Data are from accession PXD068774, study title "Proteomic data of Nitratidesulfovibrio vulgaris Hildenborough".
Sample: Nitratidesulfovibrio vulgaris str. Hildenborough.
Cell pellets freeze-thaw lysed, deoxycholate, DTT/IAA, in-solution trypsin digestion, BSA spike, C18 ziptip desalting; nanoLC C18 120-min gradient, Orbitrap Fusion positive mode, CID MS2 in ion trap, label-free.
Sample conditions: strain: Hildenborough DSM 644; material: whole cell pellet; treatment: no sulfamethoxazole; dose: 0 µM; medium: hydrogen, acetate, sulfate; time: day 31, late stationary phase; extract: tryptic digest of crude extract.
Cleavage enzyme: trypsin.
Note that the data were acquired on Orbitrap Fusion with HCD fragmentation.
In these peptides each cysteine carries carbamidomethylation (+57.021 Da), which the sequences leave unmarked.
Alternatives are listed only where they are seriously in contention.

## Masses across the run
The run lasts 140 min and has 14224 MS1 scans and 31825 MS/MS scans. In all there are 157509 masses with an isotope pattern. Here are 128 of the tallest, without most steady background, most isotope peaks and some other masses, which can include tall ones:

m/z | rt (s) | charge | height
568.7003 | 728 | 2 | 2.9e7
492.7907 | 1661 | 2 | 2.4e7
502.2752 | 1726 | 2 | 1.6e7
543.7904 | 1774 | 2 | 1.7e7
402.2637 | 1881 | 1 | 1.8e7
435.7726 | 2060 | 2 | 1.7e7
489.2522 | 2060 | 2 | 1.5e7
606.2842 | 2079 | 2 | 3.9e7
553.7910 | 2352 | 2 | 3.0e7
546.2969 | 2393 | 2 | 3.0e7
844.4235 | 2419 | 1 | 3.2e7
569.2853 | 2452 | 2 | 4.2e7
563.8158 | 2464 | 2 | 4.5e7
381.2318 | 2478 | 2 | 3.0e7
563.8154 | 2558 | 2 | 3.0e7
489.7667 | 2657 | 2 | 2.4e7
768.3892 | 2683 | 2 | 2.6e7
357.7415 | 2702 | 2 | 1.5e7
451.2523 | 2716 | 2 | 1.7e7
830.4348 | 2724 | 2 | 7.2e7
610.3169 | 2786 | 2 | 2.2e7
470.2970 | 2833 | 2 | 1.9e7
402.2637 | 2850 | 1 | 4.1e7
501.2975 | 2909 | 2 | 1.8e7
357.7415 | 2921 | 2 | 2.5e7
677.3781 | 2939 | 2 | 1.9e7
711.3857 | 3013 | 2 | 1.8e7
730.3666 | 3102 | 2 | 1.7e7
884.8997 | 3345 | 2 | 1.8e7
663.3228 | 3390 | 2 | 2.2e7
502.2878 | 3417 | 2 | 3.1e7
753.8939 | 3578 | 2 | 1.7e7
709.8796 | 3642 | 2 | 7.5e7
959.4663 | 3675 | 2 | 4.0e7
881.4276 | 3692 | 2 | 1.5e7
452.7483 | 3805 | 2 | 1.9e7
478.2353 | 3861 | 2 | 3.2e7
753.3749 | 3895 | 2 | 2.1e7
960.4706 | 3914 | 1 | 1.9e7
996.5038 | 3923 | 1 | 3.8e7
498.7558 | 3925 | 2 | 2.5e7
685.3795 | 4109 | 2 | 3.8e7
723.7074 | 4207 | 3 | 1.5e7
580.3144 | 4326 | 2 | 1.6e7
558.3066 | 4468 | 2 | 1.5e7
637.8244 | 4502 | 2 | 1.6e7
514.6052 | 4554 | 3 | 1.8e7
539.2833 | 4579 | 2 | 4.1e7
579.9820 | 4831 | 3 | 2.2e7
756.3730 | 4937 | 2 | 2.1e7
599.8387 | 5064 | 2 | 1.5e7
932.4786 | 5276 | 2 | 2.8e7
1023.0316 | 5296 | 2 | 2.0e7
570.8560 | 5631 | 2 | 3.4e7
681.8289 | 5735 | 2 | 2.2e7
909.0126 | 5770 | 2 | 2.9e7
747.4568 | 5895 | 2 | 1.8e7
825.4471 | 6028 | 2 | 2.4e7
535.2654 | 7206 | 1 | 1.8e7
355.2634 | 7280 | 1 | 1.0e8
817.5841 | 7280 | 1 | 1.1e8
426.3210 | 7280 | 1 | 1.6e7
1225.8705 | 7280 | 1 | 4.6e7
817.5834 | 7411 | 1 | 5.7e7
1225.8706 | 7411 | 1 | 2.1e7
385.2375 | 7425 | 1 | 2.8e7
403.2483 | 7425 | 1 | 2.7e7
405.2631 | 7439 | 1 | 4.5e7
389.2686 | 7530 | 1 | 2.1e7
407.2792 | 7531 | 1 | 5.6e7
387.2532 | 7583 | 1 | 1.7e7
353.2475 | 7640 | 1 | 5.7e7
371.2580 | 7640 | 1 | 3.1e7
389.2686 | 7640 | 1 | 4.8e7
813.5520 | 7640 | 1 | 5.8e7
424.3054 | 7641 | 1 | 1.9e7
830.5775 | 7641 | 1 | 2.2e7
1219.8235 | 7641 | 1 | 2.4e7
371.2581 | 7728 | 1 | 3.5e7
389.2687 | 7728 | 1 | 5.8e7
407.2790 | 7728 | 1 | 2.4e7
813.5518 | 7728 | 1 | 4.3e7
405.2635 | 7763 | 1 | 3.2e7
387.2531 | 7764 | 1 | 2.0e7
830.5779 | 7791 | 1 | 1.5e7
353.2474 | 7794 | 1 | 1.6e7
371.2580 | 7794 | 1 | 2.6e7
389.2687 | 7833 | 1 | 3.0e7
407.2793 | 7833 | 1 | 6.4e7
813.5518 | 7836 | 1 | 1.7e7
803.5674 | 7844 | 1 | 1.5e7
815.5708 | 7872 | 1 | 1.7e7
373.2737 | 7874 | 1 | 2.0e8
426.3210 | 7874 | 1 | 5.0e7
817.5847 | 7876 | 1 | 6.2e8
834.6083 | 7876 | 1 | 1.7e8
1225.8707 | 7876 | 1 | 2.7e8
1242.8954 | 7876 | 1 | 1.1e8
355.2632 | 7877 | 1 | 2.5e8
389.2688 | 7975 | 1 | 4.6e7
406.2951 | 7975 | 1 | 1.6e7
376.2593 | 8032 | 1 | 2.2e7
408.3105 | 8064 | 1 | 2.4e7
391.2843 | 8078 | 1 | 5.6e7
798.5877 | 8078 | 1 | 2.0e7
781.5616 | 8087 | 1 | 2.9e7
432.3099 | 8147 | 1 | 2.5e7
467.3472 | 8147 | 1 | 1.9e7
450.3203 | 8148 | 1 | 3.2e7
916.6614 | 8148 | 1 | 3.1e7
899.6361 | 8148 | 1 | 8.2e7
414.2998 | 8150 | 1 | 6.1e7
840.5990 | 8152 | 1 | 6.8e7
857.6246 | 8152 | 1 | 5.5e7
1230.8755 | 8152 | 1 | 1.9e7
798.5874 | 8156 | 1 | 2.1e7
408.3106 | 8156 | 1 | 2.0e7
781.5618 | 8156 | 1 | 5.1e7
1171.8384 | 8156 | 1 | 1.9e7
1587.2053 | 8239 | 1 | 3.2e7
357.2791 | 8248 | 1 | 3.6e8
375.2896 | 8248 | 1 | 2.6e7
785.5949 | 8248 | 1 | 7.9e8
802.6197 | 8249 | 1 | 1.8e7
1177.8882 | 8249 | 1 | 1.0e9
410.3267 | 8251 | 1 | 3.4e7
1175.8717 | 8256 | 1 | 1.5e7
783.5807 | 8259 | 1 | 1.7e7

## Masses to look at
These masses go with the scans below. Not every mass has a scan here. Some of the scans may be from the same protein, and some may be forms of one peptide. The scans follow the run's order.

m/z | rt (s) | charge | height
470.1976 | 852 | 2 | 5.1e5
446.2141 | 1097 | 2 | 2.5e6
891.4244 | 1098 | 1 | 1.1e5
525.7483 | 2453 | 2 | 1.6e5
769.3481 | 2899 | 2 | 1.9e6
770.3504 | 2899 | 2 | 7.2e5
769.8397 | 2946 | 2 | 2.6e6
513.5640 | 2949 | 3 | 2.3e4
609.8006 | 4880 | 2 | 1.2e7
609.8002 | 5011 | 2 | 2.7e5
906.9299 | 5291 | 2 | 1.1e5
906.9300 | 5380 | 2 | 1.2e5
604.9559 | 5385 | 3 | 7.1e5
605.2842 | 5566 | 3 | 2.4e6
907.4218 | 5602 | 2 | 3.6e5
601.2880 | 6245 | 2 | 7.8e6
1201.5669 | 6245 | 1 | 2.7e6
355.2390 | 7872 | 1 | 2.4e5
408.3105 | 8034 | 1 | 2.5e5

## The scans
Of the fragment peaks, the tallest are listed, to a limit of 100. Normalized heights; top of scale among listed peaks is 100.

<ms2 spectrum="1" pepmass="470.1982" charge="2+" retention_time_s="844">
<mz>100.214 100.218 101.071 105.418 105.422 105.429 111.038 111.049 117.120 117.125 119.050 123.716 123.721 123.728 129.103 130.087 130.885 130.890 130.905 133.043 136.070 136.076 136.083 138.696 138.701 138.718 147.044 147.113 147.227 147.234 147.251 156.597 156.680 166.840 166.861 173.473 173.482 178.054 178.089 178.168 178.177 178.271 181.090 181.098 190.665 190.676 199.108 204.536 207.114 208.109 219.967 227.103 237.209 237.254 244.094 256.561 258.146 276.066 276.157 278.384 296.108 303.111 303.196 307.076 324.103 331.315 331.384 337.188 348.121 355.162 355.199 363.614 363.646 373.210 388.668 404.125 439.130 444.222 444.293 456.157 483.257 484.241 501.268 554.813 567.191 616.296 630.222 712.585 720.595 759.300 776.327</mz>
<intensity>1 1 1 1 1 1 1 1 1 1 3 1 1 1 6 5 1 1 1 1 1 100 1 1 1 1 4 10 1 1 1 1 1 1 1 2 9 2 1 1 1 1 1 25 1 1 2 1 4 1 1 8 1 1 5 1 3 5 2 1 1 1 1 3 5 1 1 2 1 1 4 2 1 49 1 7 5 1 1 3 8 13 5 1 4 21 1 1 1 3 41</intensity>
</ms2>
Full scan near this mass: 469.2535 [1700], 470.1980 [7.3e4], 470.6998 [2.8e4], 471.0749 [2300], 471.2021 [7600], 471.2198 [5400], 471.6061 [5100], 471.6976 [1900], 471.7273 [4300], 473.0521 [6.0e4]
Peptide call: YCDQPEK, probability 0.99
Protein: Sulfite reductase, dissimilatory-type subunit alpha (dsvA, P45574)
Assignments: 136.08 = imm(Y); 373.21 = y3; 776.33 = y6; 616.30 = y5; 484.24 = y4-NH3; 147.11 = y1; 227.10 = internal PE; 483.26 = y4-H2O; 404.13 = internal CDQ; 129.10 = y1-H2O; 276.07 = internal CD; 130.09 = y1-NH3; 244.09 = internal DQ; 439.13 = b3; 501.27 = y4; 324.10 = b2; 355.20 = y3-H2O; 567.19 = b4; 759.30 = y6-NH3; 258.15 = y2-H2O; 276.16 = y2; 199.11 = internal PE-CO; 296.11 = a2; 101.07 = imm(Q); 388.67 = y6(2+); 133.04 = imm(C(cam)); 355.16 = internal QPE

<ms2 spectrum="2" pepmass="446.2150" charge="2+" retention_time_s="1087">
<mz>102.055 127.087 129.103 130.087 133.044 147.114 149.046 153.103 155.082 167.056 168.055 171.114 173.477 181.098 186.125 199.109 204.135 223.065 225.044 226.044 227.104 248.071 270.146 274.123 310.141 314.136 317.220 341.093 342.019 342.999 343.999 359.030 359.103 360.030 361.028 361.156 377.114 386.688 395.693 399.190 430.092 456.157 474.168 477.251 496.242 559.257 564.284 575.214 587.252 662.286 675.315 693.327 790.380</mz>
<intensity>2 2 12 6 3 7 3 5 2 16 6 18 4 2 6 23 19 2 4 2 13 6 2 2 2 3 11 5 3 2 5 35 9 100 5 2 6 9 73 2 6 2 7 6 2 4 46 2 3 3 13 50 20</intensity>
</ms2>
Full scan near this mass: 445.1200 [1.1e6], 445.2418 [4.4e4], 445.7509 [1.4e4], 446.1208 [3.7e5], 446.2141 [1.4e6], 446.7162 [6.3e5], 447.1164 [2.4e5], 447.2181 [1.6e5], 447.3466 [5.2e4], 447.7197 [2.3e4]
Peptide call: TPESCLGK, probability 0.99
Protein: Sulfite reductase, dissimilatory-type subunit alpha (dsvA, P45574)
Assignments: 395.69 = y7(2+); 693.33 = y6; 564.28 = y5; 199.11 = b2; 790.38 = y7; 204.14 = y2; 171.11 = a2; 227.10 = internal PE; 675.32 = y6-H2O; 129.10 = y1-H2O; 317.22 = y3; 359.10 = internal ESC-H2O; 386.69 = y7-H2O(2+); 147.11 = y1; 474.17 = internal PESC; 477.25 = y4; 130.09 = y1-NH3; 186.13 = y2-H2O; 377.11 = internal ESC; 248.07 = internal SC; 314.14 = internal PES; 133.04 = imm(C(cam)); 587.25 = internal PESCL; 181.10 = b2-H2O; 102.06 = imm(E); 274.12 = internal CL; 575.21 = b5; 310.14 = b3-H2O; 361.16 = internal SCL

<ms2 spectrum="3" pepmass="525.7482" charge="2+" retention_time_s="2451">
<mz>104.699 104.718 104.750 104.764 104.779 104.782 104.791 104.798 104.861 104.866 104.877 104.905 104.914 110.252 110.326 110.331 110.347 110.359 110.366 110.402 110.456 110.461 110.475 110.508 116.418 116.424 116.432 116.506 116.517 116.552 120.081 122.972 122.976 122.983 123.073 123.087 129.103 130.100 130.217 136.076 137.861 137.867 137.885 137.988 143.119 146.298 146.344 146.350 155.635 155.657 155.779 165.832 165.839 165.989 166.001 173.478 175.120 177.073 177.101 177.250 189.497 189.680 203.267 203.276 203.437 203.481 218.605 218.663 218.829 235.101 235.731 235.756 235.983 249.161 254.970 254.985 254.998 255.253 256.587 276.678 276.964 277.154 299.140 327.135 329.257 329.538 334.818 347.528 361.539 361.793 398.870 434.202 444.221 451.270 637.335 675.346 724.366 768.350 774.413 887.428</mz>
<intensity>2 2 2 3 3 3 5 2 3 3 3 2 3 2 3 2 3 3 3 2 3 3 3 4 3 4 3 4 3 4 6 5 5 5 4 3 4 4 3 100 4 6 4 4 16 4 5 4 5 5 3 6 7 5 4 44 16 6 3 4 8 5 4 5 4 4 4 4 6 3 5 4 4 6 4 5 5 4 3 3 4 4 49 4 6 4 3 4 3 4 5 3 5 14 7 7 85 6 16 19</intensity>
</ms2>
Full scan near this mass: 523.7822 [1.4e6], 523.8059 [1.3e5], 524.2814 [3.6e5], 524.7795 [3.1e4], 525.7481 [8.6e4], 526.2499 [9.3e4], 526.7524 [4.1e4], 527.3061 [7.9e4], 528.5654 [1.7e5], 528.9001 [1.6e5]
Peptide call: YYSADYLR, probability 0.95
Protein: Sulfite reductase, dissimilatory-type subunit alpha (dsvA, P45574)
Assignments: 136.08 = imm(Y); 724.37 = y6; 299.14 = a2; 887.43 = y7; 175.12 = y1; 451.27 = y3; 637.34 = y5; 249.16 = internal YL-CO; 444.22 = y7(2+); 277.15 = internal YL; 327.14 = b2

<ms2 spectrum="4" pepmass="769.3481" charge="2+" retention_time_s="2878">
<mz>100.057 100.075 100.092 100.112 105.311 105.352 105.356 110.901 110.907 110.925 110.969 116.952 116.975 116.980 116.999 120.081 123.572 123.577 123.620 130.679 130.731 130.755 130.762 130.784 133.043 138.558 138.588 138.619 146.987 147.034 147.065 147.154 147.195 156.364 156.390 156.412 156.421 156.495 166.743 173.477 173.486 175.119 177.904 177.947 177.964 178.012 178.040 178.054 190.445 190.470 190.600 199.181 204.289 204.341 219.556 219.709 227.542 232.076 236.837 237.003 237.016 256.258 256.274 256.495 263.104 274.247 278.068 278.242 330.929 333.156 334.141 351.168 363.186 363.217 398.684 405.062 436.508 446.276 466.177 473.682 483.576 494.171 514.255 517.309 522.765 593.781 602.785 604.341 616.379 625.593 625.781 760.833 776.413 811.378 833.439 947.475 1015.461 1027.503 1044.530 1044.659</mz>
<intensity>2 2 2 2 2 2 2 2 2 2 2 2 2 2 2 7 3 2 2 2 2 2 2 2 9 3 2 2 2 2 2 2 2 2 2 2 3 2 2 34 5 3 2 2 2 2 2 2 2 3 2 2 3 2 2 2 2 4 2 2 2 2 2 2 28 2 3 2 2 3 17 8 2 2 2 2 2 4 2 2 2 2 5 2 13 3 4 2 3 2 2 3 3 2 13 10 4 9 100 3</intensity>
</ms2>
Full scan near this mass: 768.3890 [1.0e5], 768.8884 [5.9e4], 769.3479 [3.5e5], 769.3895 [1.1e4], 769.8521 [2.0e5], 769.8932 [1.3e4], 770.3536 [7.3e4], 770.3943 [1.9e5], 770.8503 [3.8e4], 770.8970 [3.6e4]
Peptide call: FDACPNGCVASIAR, probability 0.99
Protein: Sulfite reductase, dissimilatory-type subunit alpha (dsvA, P45574)
Assignments: 1044.53 = y10; 263.10 = b2; 334.14 = b3; 833.44 = y8; 522.77 = y10(2+); 947.48 = y9; 1027.50 = y10-NH3; 133.04 = imm(C(cam)); 120.08 = imm(F); 514.26 = y10-NH3(2+); 602.79 = y11(2+); 232.08 = internal AC; 446.28 = y4; 776.41 = y7; 616.38 = y6; 760.83 = prec-NH3(2+); 175.12 = y1; 593.78 = y11-H2O(2+); 466.18 = a4; 494.17 = b4; 517.31 = y5

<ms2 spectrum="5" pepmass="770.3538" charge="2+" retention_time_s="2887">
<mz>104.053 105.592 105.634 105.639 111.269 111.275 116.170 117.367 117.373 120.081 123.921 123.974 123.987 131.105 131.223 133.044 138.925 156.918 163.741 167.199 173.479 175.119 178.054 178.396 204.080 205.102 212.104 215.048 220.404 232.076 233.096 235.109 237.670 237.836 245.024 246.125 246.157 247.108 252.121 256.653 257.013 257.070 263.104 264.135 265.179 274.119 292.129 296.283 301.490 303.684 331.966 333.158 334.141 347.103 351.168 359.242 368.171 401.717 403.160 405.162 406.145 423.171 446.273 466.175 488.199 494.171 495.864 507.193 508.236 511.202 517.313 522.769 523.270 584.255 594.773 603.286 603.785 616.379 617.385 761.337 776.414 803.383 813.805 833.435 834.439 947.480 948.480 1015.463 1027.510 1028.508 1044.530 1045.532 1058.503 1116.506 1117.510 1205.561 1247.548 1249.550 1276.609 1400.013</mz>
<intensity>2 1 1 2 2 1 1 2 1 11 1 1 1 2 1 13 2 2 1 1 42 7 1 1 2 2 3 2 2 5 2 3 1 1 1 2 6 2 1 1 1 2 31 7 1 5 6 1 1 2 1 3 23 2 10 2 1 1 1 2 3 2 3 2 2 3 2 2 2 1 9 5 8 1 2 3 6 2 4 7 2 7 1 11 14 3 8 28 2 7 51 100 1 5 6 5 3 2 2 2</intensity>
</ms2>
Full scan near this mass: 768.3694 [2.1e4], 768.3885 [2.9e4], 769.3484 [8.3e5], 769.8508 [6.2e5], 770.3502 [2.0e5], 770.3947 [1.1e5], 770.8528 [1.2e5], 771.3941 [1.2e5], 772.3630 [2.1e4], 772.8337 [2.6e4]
Peptide call: FDACPNGCVASIAR selected as M+2, probability 0.99
Protein: Sulfite reductase, dissimilatory-type subunit alpha (dsvA, P45574)
Assignments: 1045.53 = y10 iso1; 1044.53 = y10; 263.10 = b2; 334.14 = b3; 834.44 = y8 iso1; 133.04 = imm(C(cam)); 120.08 = imm(F); 833.44 = y8; 517.31 = y5; 523.27 = y10(2+) iso1; 948.48 = y9 iso1; 175.12 = y1; 1028.51 = y10-NH3 iso1; 246.16 = y2; 522.77 = y10(2+); 617.39 = y6 iso1; 235.11 = a2; 446.27 = y4; 947.48 = y9; 494.17 = b4; 347.10 = internal DAC; 466.18 = a4; 616.38 = y6; 1027.51 = y10-NH3; 776.41 = y7; 359.24 = y3

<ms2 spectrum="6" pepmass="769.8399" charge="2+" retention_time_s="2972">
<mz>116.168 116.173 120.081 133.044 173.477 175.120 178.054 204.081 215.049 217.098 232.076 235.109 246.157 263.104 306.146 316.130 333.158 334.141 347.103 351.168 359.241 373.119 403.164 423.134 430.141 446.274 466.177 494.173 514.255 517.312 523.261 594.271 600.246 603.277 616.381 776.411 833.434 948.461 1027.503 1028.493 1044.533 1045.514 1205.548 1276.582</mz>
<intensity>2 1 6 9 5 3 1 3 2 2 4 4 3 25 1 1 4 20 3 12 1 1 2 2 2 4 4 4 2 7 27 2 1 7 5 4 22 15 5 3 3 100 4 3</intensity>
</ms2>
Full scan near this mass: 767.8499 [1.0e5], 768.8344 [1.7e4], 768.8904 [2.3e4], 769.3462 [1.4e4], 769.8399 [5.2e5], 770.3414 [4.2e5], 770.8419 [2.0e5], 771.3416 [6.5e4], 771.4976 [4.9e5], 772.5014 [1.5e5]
Compared with scan 4, this peptide measures about 0.98 Da heavier. Recurring here: that scan's b3, b4, y1, y4, y5, y6, y7 and y8. Shifted by that mass, divided by the ion's charge: scan 4's y9 to 948.46, y10 to 1045.51, y10(2+) to 523.26, y11(2+) to 603.28.
Peptide call: FDACPN[Deamidated]GCVASIAR, probability 0.99
Protein: Sulfite reductase, dissimilatory-type subunit alpha (dsvA, P45574)
Assignments: 1045.51 = y10; 523.26 = y10(2+); 263.10 = b2; 833.43 = y8; 334.14 = b3; 948.46 = y9; 133.04 = imm(C(cam)); 517.31 = y5; 603.28 = y11(2+); 120.08 = imm(F); 616.38 = y6; 1027.50 = y10-H2O; 232.08 = internal AC; 446.27 = y4; 466.18 = a4; 1205.55 = y11; 776.41 = y7; 494.17 = b4; 235.11 = a2; 204.08 = internal AC-CO; 1276.58 = y12; 1028.49 = y10-NH3; 175.12 = y1; 347.10 = internal DAC; 246.16 = y2; 594.27 = y11-H2O(2+); 430.14 = internal CPN[Deamidated]G; 514.26 = y10-H2O(2+); 359.24 = y3; 306.15 = a3; 600.25 = internal PN[Deamidated]GCVA; 373.12 = internal CPN[Deamidated]; 316.13 = b3-H2O

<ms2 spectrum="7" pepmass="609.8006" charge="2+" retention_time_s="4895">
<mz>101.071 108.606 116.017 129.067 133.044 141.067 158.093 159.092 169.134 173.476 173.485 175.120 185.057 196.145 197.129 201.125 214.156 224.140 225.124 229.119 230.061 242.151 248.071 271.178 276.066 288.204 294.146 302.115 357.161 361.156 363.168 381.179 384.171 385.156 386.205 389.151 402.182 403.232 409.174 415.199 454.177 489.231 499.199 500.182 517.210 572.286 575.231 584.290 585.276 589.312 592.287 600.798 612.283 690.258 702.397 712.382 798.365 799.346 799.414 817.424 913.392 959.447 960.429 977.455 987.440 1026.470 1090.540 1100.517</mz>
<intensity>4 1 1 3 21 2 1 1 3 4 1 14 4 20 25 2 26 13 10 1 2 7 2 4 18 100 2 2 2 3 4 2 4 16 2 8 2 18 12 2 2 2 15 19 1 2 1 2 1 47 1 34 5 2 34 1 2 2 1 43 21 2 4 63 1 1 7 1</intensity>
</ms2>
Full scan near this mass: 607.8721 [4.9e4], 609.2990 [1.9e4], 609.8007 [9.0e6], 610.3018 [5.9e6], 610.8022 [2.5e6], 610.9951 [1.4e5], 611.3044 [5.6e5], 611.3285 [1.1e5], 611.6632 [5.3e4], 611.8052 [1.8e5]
Peptide call: QLCDIWDLR, probability 0.99
Protein: Sulfite reductase, dissimilatory-type subunit alpha (dsvA, P45574)
Assignments: 288.20 = y2; 977.46 = y7; 589.31 = y4; 817.42 = y6; 600.80 = prec-H2O(2+); 702.40 = y5; 214.16 = a2; 133.04 = imm(C(cam)); 913.39 = b7-H2O; 500.18 = b4-NH3; 276.07 = internal CD; 403.23 = y3; 385.16 = b3-NH3; 499.20 = b4-H2O; 175.12 = y1; 224.14 = b2-H2O; 225.12 = b2-NH3; 389.15 = internal LCD; 242.15 = b2; 1090.54 = y8; 612.28 = b5-H2O; 271.18 = y2-NH3; 384.17 = b3-H2O; 960.43 = y7-NH3; 101.07 = a1; 402.18 = b3; 572.29 = y4-NH3; 201.13 = internal DI-CO; 386.21 = y3-NH3; 798.37 = b6-H2O; 799.35 = b6-NH3; 302.12 = internal WD; 248.07 = internal CD-CO; 959.45 = y7-H2O; 489.23 = y7(2+); 415.20 = internal DIW; 517.21 = b4; 158.09 = y1-NH3; 159.09 = imm(W); 799.41 = y6-H2O; 229.12 = internal DI; 575.23 = internal CDIW; 1026.47 = b8-H2O

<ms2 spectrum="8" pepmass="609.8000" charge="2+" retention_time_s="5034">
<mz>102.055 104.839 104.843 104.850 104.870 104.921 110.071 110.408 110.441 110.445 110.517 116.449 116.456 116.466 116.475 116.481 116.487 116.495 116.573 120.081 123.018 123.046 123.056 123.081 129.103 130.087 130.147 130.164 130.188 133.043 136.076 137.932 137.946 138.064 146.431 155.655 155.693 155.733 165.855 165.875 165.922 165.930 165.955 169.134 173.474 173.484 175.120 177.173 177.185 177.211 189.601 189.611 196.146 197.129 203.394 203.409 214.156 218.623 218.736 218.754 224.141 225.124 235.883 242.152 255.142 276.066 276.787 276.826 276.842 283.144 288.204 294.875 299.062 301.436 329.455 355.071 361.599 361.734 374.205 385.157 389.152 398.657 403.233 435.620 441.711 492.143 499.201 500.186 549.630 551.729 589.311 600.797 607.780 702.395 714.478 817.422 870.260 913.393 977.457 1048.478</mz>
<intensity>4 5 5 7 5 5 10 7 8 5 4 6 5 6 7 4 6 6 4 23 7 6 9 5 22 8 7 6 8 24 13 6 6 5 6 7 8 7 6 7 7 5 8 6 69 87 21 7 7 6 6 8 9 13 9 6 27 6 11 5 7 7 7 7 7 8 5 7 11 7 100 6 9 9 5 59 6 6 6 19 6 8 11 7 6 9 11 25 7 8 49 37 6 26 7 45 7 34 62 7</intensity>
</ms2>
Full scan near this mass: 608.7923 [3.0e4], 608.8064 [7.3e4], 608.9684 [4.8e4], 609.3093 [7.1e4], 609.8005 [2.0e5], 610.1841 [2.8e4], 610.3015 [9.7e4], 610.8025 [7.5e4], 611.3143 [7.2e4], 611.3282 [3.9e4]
The same precursor as scan 7, but 2 min later. Shared peaks include scan 7's b2, y1, y2, y3, y4, y5, y6 and y7.
Peptide call: QLCDIWDLR, probability 0.99
Protein: Sulfite reductase, dissimilatory-type subunit alpha (dsvA, P45574)
Assignments: 288.20 = y2; 977.46 = y7; 589.31 = y4; 817.42 = y6; 600.80 = prec-H2O(2+); 913.39 = b7-H2O; 214.16 = a2; 702.40 = y5; 500.19 = b4-NH3; 133.04 = imm(C(cam)); 175.12 = y1; 385.16 = b3-NH3; 403.23 = y3; 499.20 = b4-H2O; 225.12 = b2-NH3; 224.14 = b2-H2O; 242.15 = b2; 389.15 = internal LCD

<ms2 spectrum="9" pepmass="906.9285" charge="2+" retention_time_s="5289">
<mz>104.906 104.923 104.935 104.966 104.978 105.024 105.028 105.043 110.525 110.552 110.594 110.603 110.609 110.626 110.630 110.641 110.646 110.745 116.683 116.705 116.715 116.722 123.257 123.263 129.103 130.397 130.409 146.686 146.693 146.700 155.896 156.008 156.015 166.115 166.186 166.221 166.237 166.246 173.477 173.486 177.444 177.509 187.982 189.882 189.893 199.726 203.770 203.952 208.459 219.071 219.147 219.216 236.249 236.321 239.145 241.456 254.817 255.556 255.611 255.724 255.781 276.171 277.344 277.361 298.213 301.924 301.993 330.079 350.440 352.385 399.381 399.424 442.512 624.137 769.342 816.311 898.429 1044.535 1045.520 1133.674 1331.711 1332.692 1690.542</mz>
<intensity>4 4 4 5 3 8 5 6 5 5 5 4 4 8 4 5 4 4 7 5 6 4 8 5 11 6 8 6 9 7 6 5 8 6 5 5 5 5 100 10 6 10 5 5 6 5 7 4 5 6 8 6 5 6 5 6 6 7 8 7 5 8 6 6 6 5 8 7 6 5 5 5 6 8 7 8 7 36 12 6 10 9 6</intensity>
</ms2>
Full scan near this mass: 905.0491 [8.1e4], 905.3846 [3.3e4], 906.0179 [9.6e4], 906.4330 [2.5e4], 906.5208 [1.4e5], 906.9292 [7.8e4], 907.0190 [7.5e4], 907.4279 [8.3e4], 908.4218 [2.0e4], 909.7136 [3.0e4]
Peptide call: FKFDACPNGCVASIAR, probability 0.60 / anything else, probability 0.40
Protein: Sulfite reductase, dissimilatory-type subunit alpha (dsvA, P45574), if the peptide is right
Assignments: 1044.54 = y10; 276.17 = b2; 898.43 = prec-NH3(2+); 769.34 = b6

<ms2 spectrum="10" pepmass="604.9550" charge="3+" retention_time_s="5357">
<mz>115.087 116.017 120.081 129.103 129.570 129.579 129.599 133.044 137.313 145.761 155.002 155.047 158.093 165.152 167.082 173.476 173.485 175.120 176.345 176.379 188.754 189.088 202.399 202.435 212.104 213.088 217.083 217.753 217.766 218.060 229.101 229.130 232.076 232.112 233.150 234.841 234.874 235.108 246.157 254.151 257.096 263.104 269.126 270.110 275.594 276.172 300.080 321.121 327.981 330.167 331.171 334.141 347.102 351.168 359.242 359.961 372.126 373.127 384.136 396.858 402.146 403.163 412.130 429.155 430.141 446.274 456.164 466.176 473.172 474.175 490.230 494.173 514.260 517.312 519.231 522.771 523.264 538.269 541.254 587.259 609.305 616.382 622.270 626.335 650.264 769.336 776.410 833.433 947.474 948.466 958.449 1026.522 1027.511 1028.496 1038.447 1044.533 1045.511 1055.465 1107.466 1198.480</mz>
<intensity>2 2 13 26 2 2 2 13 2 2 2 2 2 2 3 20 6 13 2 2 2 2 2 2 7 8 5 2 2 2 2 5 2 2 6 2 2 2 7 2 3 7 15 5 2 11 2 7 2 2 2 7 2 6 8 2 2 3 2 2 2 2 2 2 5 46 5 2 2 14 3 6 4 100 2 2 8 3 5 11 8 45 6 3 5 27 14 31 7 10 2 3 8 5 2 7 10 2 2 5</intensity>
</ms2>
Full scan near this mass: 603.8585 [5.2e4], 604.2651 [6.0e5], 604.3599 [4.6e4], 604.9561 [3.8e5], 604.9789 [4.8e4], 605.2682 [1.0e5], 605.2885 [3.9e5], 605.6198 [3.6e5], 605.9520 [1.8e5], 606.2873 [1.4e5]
Compared with scan 4, this peptide measures about 275.16 Da heavier. The peaks in common include scan 4's y4, y5, y6, y7, y8, y9, y10 and y10(2+). Shifted by that mass: that scan's b2 to 538.27 (b4 here), b3 to 609.31 (b5 here), b4 to 769.34 (b6 here).
Peptide call: FKFDACPNGCVASIAR, probability 0.99
Protein: Sulfite reductase, dissimilatory-type subunit alpha (dsvA, P45574)
Assignments: 517.31 = y5; 446.27 = y4; 616.38 = y6; 833.43 = y8; 769.34 = b6; 269.13 = internal PNG; 776.41 = y7; 175.12 = y1; 133.04 = imm(C(cam)); 120.08 = imm(F); 276.17 = b2; 1027.51 = y10-NH3; 359.24 = y3; 609.31 = b5; 263.10 = internal FD; 246.16 = y2; 947.47 = y9; 334.14 = internal FDA; 1044.53 = y10; 212.10 = internal PN; 494.17 = internal FDAC; 229.13 = y2-NH3; 514.26 = y10-NH3(2+); 1026.52 = y10-H2O; 538.27 = b4; 522.77 = y10(2+); 347.10 = internal DAC; 429.16 = internal CPNG; 235.11 = internal FD-CO; 232.08 = internal AC; 158.09 = y1-NH3; 519.23 = b9(2+); 218.06 = internal GC

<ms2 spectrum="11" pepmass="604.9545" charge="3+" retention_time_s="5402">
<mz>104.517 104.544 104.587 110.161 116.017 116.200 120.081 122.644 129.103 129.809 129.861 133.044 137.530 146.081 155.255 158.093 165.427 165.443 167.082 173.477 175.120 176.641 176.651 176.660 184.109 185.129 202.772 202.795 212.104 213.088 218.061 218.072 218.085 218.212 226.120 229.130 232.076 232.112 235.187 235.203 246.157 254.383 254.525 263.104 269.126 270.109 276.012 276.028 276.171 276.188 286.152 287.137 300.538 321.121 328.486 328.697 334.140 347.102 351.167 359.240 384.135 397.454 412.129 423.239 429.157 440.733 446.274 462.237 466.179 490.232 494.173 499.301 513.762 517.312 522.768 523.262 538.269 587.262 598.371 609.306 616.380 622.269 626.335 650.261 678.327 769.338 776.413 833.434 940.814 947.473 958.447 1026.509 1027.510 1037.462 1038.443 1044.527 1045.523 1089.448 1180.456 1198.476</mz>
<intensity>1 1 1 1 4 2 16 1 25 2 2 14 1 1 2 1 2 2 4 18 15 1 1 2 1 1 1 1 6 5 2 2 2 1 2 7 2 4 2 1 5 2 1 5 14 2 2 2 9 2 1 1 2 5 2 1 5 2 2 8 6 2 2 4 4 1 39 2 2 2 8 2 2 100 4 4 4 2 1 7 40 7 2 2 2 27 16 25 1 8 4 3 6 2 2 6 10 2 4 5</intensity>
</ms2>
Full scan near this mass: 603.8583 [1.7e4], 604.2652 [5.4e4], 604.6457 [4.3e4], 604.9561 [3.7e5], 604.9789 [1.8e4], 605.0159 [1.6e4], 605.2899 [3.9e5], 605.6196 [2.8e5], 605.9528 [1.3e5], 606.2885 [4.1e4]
Same precursor as scan 10. The peaks in common include that scan's y4, y5, y6, y7, y8, y9, y10 and y10(2+).
Peptide call: FKFDACPNGCVASIAR, probability 0.98
Protein: Sulfite reductase, dissimilatory-type subunit alpha (dsvA, P45574)
Assignments: 517.31 = y5; 616.38 = y6; 446.27 = y4; 769.34 = b6; 833.43 = y8; 120.08 = imm(F); 776.41 = y7; 175.12 = y1; 269.13 = internal PNG; 133.04 = imm(C(cam)); 276.17 = b2; 494.17 = internal FDAC; 359.24 = y3; 947.47 = y9; 609.31 = b5; 229.13 = y2-NH3; 212.10 = internal PN; 1027.51 = y10-NH3; 1044.53 = y10; 334.14 = internal FDA; 246.16 = y2; 263.10 = internal FD; 538.27 = b4; 1180.46 = b10-NH3; 522.77 = y10(2+); 423.24 = b3; 429.16 = internal CPNG; 347.10 = internal DAC; 499.30 = y5-H2O; 218.06 = internal GC; 462.24 = internal KFDA; 1037.46 = b9; 232.08 = internal AC; 513.76 = y10-H2O(2+); 184.11 = internal PN-CO; 598.37 = y6-H2O; 185.13 = internal IA; 158.09 = y1-NH3

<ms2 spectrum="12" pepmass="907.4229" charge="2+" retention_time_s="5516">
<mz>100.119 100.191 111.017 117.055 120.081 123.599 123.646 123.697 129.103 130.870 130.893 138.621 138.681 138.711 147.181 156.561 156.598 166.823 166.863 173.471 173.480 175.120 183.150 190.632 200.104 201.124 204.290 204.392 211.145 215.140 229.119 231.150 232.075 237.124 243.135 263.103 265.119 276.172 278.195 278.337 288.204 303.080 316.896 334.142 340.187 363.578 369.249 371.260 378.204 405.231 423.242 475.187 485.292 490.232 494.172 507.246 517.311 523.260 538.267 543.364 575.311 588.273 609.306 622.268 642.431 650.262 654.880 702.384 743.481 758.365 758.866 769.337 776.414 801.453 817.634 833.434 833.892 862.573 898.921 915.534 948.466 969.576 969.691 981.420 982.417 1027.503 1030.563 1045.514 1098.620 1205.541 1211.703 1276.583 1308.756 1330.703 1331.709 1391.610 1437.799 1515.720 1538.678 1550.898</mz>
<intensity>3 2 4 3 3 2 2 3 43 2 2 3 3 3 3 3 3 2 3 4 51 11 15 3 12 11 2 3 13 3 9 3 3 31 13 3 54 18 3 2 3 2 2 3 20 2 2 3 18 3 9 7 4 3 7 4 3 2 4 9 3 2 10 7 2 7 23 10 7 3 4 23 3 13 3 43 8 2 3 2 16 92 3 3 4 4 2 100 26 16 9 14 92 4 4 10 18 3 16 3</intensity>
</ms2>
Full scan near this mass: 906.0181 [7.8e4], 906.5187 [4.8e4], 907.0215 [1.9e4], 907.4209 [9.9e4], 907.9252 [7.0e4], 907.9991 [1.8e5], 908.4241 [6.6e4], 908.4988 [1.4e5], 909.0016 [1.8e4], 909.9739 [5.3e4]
Against scan 10, the neutral mass is about 0.99 Da heavier. Recurring here: that scan's b2, b4, b5, b6, y1, y5, y7 and y8. Shifted by that mass, divided by the ion's charge: that scan's y9 to 948.47, y10 to 1045.51, y10(2+) to 523.26.
Peptide call: FKFDACPN[Deamidated]GCVASIAR, probability 0.99
Protein: Sulfite reductase, dissimilatory-type subunit alpha (dsvA, P45574)
Assignments: 1045.51 = y10; 833.43 = y8; 769.34 = b6; 276.17 = b2; 1205.54 = y11; 1538.68 = y14; 948.47 = y9; 1276.58 = y12; 175.12 = y1; 1391.61 = y13; 609.31 = b5; 423.24 = b3; 833.89 = y15(2+); 494.17 = internal FDAC; 1027.50 = y10-H2O; 538.27 = b4; 982.42 = b8 iso1; 981.42 = b8; 776.41 = y7; 334.14 = internal FDA; 517.31 = y5; 120.08 = imm(F); 405.23 = b3-H2O; 898.92 = prec-NH3(2+); 523.26 = y10(2+)

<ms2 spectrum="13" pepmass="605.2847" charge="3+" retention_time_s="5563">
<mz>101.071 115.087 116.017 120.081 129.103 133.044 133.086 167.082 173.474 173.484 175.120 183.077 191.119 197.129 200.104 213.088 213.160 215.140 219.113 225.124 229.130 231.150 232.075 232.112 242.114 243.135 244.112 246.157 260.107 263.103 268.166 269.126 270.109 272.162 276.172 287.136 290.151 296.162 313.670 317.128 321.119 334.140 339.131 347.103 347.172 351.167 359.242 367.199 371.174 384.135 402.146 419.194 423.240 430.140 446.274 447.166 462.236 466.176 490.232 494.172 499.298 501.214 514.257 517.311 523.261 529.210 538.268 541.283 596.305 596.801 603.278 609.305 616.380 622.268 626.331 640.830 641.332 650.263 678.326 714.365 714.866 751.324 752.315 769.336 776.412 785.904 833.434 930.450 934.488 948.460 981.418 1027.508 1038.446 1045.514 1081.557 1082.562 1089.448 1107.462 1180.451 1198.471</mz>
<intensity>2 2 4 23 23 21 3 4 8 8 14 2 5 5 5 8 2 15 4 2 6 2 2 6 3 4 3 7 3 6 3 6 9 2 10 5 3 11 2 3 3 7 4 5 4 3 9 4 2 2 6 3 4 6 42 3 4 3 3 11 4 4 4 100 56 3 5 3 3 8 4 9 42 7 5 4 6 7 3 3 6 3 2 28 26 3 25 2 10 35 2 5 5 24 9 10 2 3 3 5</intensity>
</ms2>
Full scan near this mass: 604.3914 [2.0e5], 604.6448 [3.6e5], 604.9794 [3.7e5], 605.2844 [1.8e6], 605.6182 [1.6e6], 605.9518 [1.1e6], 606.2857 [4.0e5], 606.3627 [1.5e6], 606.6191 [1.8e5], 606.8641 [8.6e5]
The same neutral mass as scan 12, at another charge. Recurring here: scan 12's b8, y1, y5, y7, y8, y9, y10 and y10(2+).
Peptide call: FKFDACPN[Deamidated]GCVASIAR, probability 0.98
Protein: Sulfite reductase, dissimilatory-type subunit alpha (dsvA, P45574)
Assignments: 517.31 = y5; 523.26 = y10(2+); 616.38 = y6; 446.27 = y4; 948.46 = y9; 769.34 = b6; 776.41 = y7; 833.43 = y8; 1045.51 = y10; 120.08 = imm(F); 133.04 = imm(C(cam)); 175.12 = y1; 494.17 = internal FDAC; 276.17 = b2; 609.31 = b5; 359.24 = y3; 270.11 = internal PN[Deamidated]G; 213.09 = internal PN[Deamidated]; 334.14 = internal FDA; 246.16 = y2; 430.14 = internal CPN[Deamidated]G; 229.13 = y2-NH3; 232.11 = internal CV-CO; 263.10 = internal FD; 538.27 = b4; 1038.45 = b9; 1198.47 = b10; 1027.51 = y10-H2O; 347.10 = internal DAC; 499.30 = y5-H2O; 603.28 = y11(2+); 462.24 = internal KFDA; 423.24 = b3; 514.26 = y10-H2O(2+); 317.13 = internal GCV; 260.11 = internal CV; 529.21 = internal PN[Deamidated]GCV; 1180.45 = b10-H2O; 751.32 = b6-H2O; 752.32 = b6-NH3; 232.08 = internal AC; 981.42 = b8; 930.45 = y9-H2O; 272.16 = internal ASI

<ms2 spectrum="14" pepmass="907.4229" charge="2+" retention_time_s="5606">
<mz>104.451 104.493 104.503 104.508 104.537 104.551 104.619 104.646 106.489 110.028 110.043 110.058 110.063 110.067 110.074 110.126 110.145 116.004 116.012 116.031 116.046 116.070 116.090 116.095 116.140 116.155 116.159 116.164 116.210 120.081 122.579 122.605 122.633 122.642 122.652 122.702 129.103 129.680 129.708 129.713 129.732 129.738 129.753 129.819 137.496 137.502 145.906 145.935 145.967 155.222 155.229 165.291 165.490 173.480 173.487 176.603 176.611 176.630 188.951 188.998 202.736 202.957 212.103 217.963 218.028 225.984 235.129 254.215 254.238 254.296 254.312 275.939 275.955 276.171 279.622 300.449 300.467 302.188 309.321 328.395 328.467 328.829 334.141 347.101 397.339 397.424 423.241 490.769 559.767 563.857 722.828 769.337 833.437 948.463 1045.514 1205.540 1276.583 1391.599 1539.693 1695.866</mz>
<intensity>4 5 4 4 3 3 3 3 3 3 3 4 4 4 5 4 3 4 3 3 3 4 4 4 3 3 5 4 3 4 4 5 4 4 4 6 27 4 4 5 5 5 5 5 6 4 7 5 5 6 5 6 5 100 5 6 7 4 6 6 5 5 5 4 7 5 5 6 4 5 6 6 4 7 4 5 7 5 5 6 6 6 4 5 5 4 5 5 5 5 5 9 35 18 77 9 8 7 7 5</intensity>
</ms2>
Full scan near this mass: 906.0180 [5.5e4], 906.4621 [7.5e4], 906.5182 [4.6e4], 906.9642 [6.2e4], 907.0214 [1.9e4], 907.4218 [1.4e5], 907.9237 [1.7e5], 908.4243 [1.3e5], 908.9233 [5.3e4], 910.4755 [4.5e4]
Same precursor as scan 12, but 2 min later. Recurring here: scan 12's b3, b6, y8, y9, y10, y11, y12 and y13.
Peptide call: FKFDACPN[Deamidated]GCVASIAR, probability 0.85 / anything else, probability 0.15
Protein: Sulfite reductase, dissimilatory-type subunit alpha (dsvA, P45574)
Assignments: 1045.51 = y10; 833.44 = y8; 948.46 = y9; 769.34 = b6; 1205.54 = y11; 1276.58 = y12; 276.17 = b2; 1391.60 = y13; 347.10 = internal DAC; 423.24 = b3; 334.14 = internal FDA; 120.08 = imm(F)

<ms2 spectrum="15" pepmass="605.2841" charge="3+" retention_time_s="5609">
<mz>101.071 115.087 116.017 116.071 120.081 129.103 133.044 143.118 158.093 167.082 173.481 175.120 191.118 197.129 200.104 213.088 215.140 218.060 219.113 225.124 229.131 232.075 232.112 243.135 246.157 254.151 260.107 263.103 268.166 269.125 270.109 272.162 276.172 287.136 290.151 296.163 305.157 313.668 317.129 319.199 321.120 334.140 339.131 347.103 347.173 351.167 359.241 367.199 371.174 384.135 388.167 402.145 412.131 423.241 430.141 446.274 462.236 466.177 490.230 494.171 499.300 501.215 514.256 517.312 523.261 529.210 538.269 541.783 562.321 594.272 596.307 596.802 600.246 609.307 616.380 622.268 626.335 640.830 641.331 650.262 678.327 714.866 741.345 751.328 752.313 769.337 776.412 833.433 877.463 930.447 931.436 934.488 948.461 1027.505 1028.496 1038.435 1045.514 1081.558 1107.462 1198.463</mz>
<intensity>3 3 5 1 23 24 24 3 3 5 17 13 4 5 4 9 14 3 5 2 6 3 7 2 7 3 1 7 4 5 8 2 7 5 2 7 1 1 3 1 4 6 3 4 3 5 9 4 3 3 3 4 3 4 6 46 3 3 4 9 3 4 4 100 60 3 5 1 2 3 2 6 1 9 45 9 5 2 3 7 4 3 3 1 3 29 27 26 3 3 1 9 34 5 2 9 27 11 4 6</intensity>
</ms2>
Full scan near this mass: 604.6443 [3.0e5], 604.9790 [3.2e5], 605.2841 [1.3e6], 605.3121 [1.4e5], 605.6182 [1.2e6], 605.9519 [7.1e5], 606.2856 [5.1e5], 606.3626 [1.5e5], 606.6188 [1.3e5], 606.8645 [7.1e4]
Same neutral mass as scan 12, at another charge, but 2 min later. The peaks in common include that scan's b6, y1, y5, y7, y8, y9, y10 and y10(2+).
Peptide call: FKFDACPN[Deamidated]GCVASIAR, probability 0.98
Protein: Sulfite reductase, dissimilatory-type subunit alpha (dsvA, P45574)
Assignments: 517.31 = y5; 523.26 = y10(2+); 446.27 = y4; 616.38 = y6; 948.46 = y9; 769.34 = b6; 776.41 = y7; 1045.51 = y10; 833.43 = y8; 133.04 = imm(C(cam)); 120.08 = imm(F); 175.12 = y1; 609.31 = b5; 1038.44 = b9; 494.17 = internal FDAC; 213.09 = internal PN[Deamidated]; 359.24 = y3; 270.11 = internal PN[Deamidated]G; 263.10 = internal FD; 246.16 = y2; 276.17 = b2; 232.11 = internal CV-CO; 430.14 = internal CPN[Deamidated]G; 1198.46 = b10; 229.13 = y2-NH3; 334.14 = internal FDA; 538.27 = b4; 1027.51 = y10-H2O; 514.26 = y10-H2O(2+); 423.24 = b3; 347.10 = internal DAC; 462.24 = internal KFDA; 158.09 = y1-NH3; 594.27 = y11-H2O(2+); 499.30 = y5-H2O; 741.35 = a6; 254.15 = internal ASI-H2O; 930.45 = y9-H2O; 317.13 = internal GCV; 752.31 = b6-NH3; 529.21 = internal PN[Deamidated]GCV; 218.06 = internal GC; 232.08 = internal AC; 388.17 = internal GCVA; 272.16 = internal ASI; 1028.50 = y10-NH3; 260.11 = internal CV; 305.16 = b5(2+); 600.25 = internal PN[Deamidated]GCVA; 751.33 = b6-H2O; 931.44 = y9-NH3

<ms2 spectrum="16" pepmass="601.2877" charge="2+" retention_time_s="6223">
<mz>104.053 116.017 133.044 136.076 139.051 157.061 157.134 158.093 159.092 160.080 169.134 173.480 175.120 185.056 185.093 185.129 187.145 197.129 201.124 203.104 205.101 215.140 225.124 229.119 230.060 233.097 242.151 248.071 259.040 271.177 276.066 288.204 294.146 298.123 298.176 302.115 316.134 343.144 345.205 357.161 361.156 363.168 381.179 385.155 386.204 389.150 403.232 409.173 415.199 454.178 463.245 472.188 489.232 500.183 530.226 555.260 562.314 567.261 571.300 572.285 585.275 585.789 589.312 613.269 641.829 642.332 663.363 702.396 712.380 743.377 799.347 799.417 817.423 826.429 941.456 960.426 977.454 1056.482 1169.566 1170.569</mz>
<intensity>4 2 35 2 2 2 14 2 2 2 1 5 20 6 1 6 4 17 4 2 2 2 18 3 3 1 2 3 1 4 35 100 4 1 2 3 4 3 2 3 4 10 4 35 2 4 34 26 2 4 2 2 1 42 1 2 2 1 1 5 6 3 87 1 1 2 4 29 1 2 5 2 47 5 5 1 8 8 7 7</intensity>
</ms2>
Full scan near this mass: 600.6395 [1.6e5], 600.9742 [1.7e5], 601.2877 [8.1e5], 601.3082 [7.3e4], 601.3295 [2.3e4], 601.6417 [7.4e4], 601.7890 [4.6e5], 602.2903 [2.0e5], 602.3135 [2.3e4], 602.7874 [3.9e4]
Compared with scan 8, the neutral mass is about 17.02 Da lighter. Recurring here: that scan's y1, y2, y3, y4, y5, y6 and y7. Moved by the same mass: that scan's b2 to 225.12.
Peptide call: [Gln->pyro-Glu]-QLCDIWDLR, probability 0.99
Protein: Sulfite reductase, dissimilatory-type subunit alpha (dsvA, P45574)
Assignments: 288.20 = y2; 589.31 = y4; 817.42 = y6; 500.18 = b4; 276.07 = internal CD; 133.04 = imm(C(cam)); 385.16 = b3; 403.23 = y3; 702.40 = y5; 175.12 = y1; 225.12 = b2; 197.13 = a2; 977.45 = y7; 585.28 = a5; 799.35 = b6; 572.29 = y4-NH3; 201.12 = internal DI-CO; 271.18 = y2-NH3; 389.15 = internal LCD; 357.16 = a3; 248.07 = internal CD-CO; 229.12 = internal DI; 302.12 = internal WD; 415.20 = internal DIW; 386.20 = y3-NH3; 159.09 = imm(W); 158.09 = y1-NH3; 799.42 = y6-H2O; 472.19 = a4; 530.23 = internal DIWD; 960.43 = y7-NH3; 613.27 = b5; 489.23 = y7(2+); 571.30 = y4-H2O
Likely interfering peptide: ALMTTILDDYTVCKR, charge 3, m/z 600.64; its peaks: 185.13 = b2; 463.25 = y3; 562.31 = y4; 663.36 = y5; 826.43 = y6; 941.46 = y7; 1056.48 = y8; 1169.57 = y9

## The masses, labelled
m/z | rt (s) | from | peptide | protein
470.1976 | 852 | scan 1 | YCDQPEK | dsvA
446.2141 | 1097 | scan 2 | TPESCLGK | dsvA
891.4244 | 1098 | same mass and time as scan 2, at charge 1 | TPESCLGK | dsvA
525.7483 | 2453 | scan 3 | YYSADYLR | dsvA
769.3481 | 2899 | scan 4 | FDACPNGCVASIAR | dsvA
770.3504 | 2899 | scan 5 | FDACPNGCVASIAR selected as M+2 | dsvA
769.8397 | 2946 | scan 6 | FDACPN[Deamidated]GCVASIAR | dsvA
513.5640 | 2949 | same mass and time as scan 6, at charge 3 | FDACPN[Deamidated]GCVASIAR | dsvA
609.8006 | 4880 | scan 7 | QLCDIWDLR | dsvA
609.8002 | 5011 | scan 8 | QLCDIWDLR | dsvA
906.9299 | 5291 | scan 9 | FKFDACPNGCVASIAR (uncertain) | dsvA, if the peptide is right
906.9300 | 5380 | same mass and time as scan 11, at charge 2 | FKFDACPNGCVASIAR | dsvA
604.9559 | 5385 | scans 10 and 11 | FKFDACPNGCVASIAR | dsvA
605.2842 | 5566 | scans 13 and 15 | FKFDACPN[Deamidated]GCVASIAR | dsvA
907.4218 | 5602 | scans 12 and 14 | FKFDACPN[Deamidated]GCVASIAR | dsvA
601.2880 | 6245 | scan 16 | [Gln->pyro-Glu]-QLCDIWDLR | dsvA
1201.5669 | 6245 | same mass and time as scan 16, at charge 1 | [Gln->pyro-Glu]-QLCDIWDLR | dsvA
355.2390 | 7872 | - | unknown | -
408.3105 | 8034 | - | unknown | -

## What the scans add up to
- Scans 1, 2, 3, 4, 5, 6, 7, 8, 10, 11, 12, 13, 14, 15 and 16: 6 peptides of Sulfite reductase, dissimilatory-type subunit alpha (dsvA, P45574). These scans cover residues 84-90, 109-125, 173-180 and 216-231 of its 437 residues. Scan 9 may belong here too.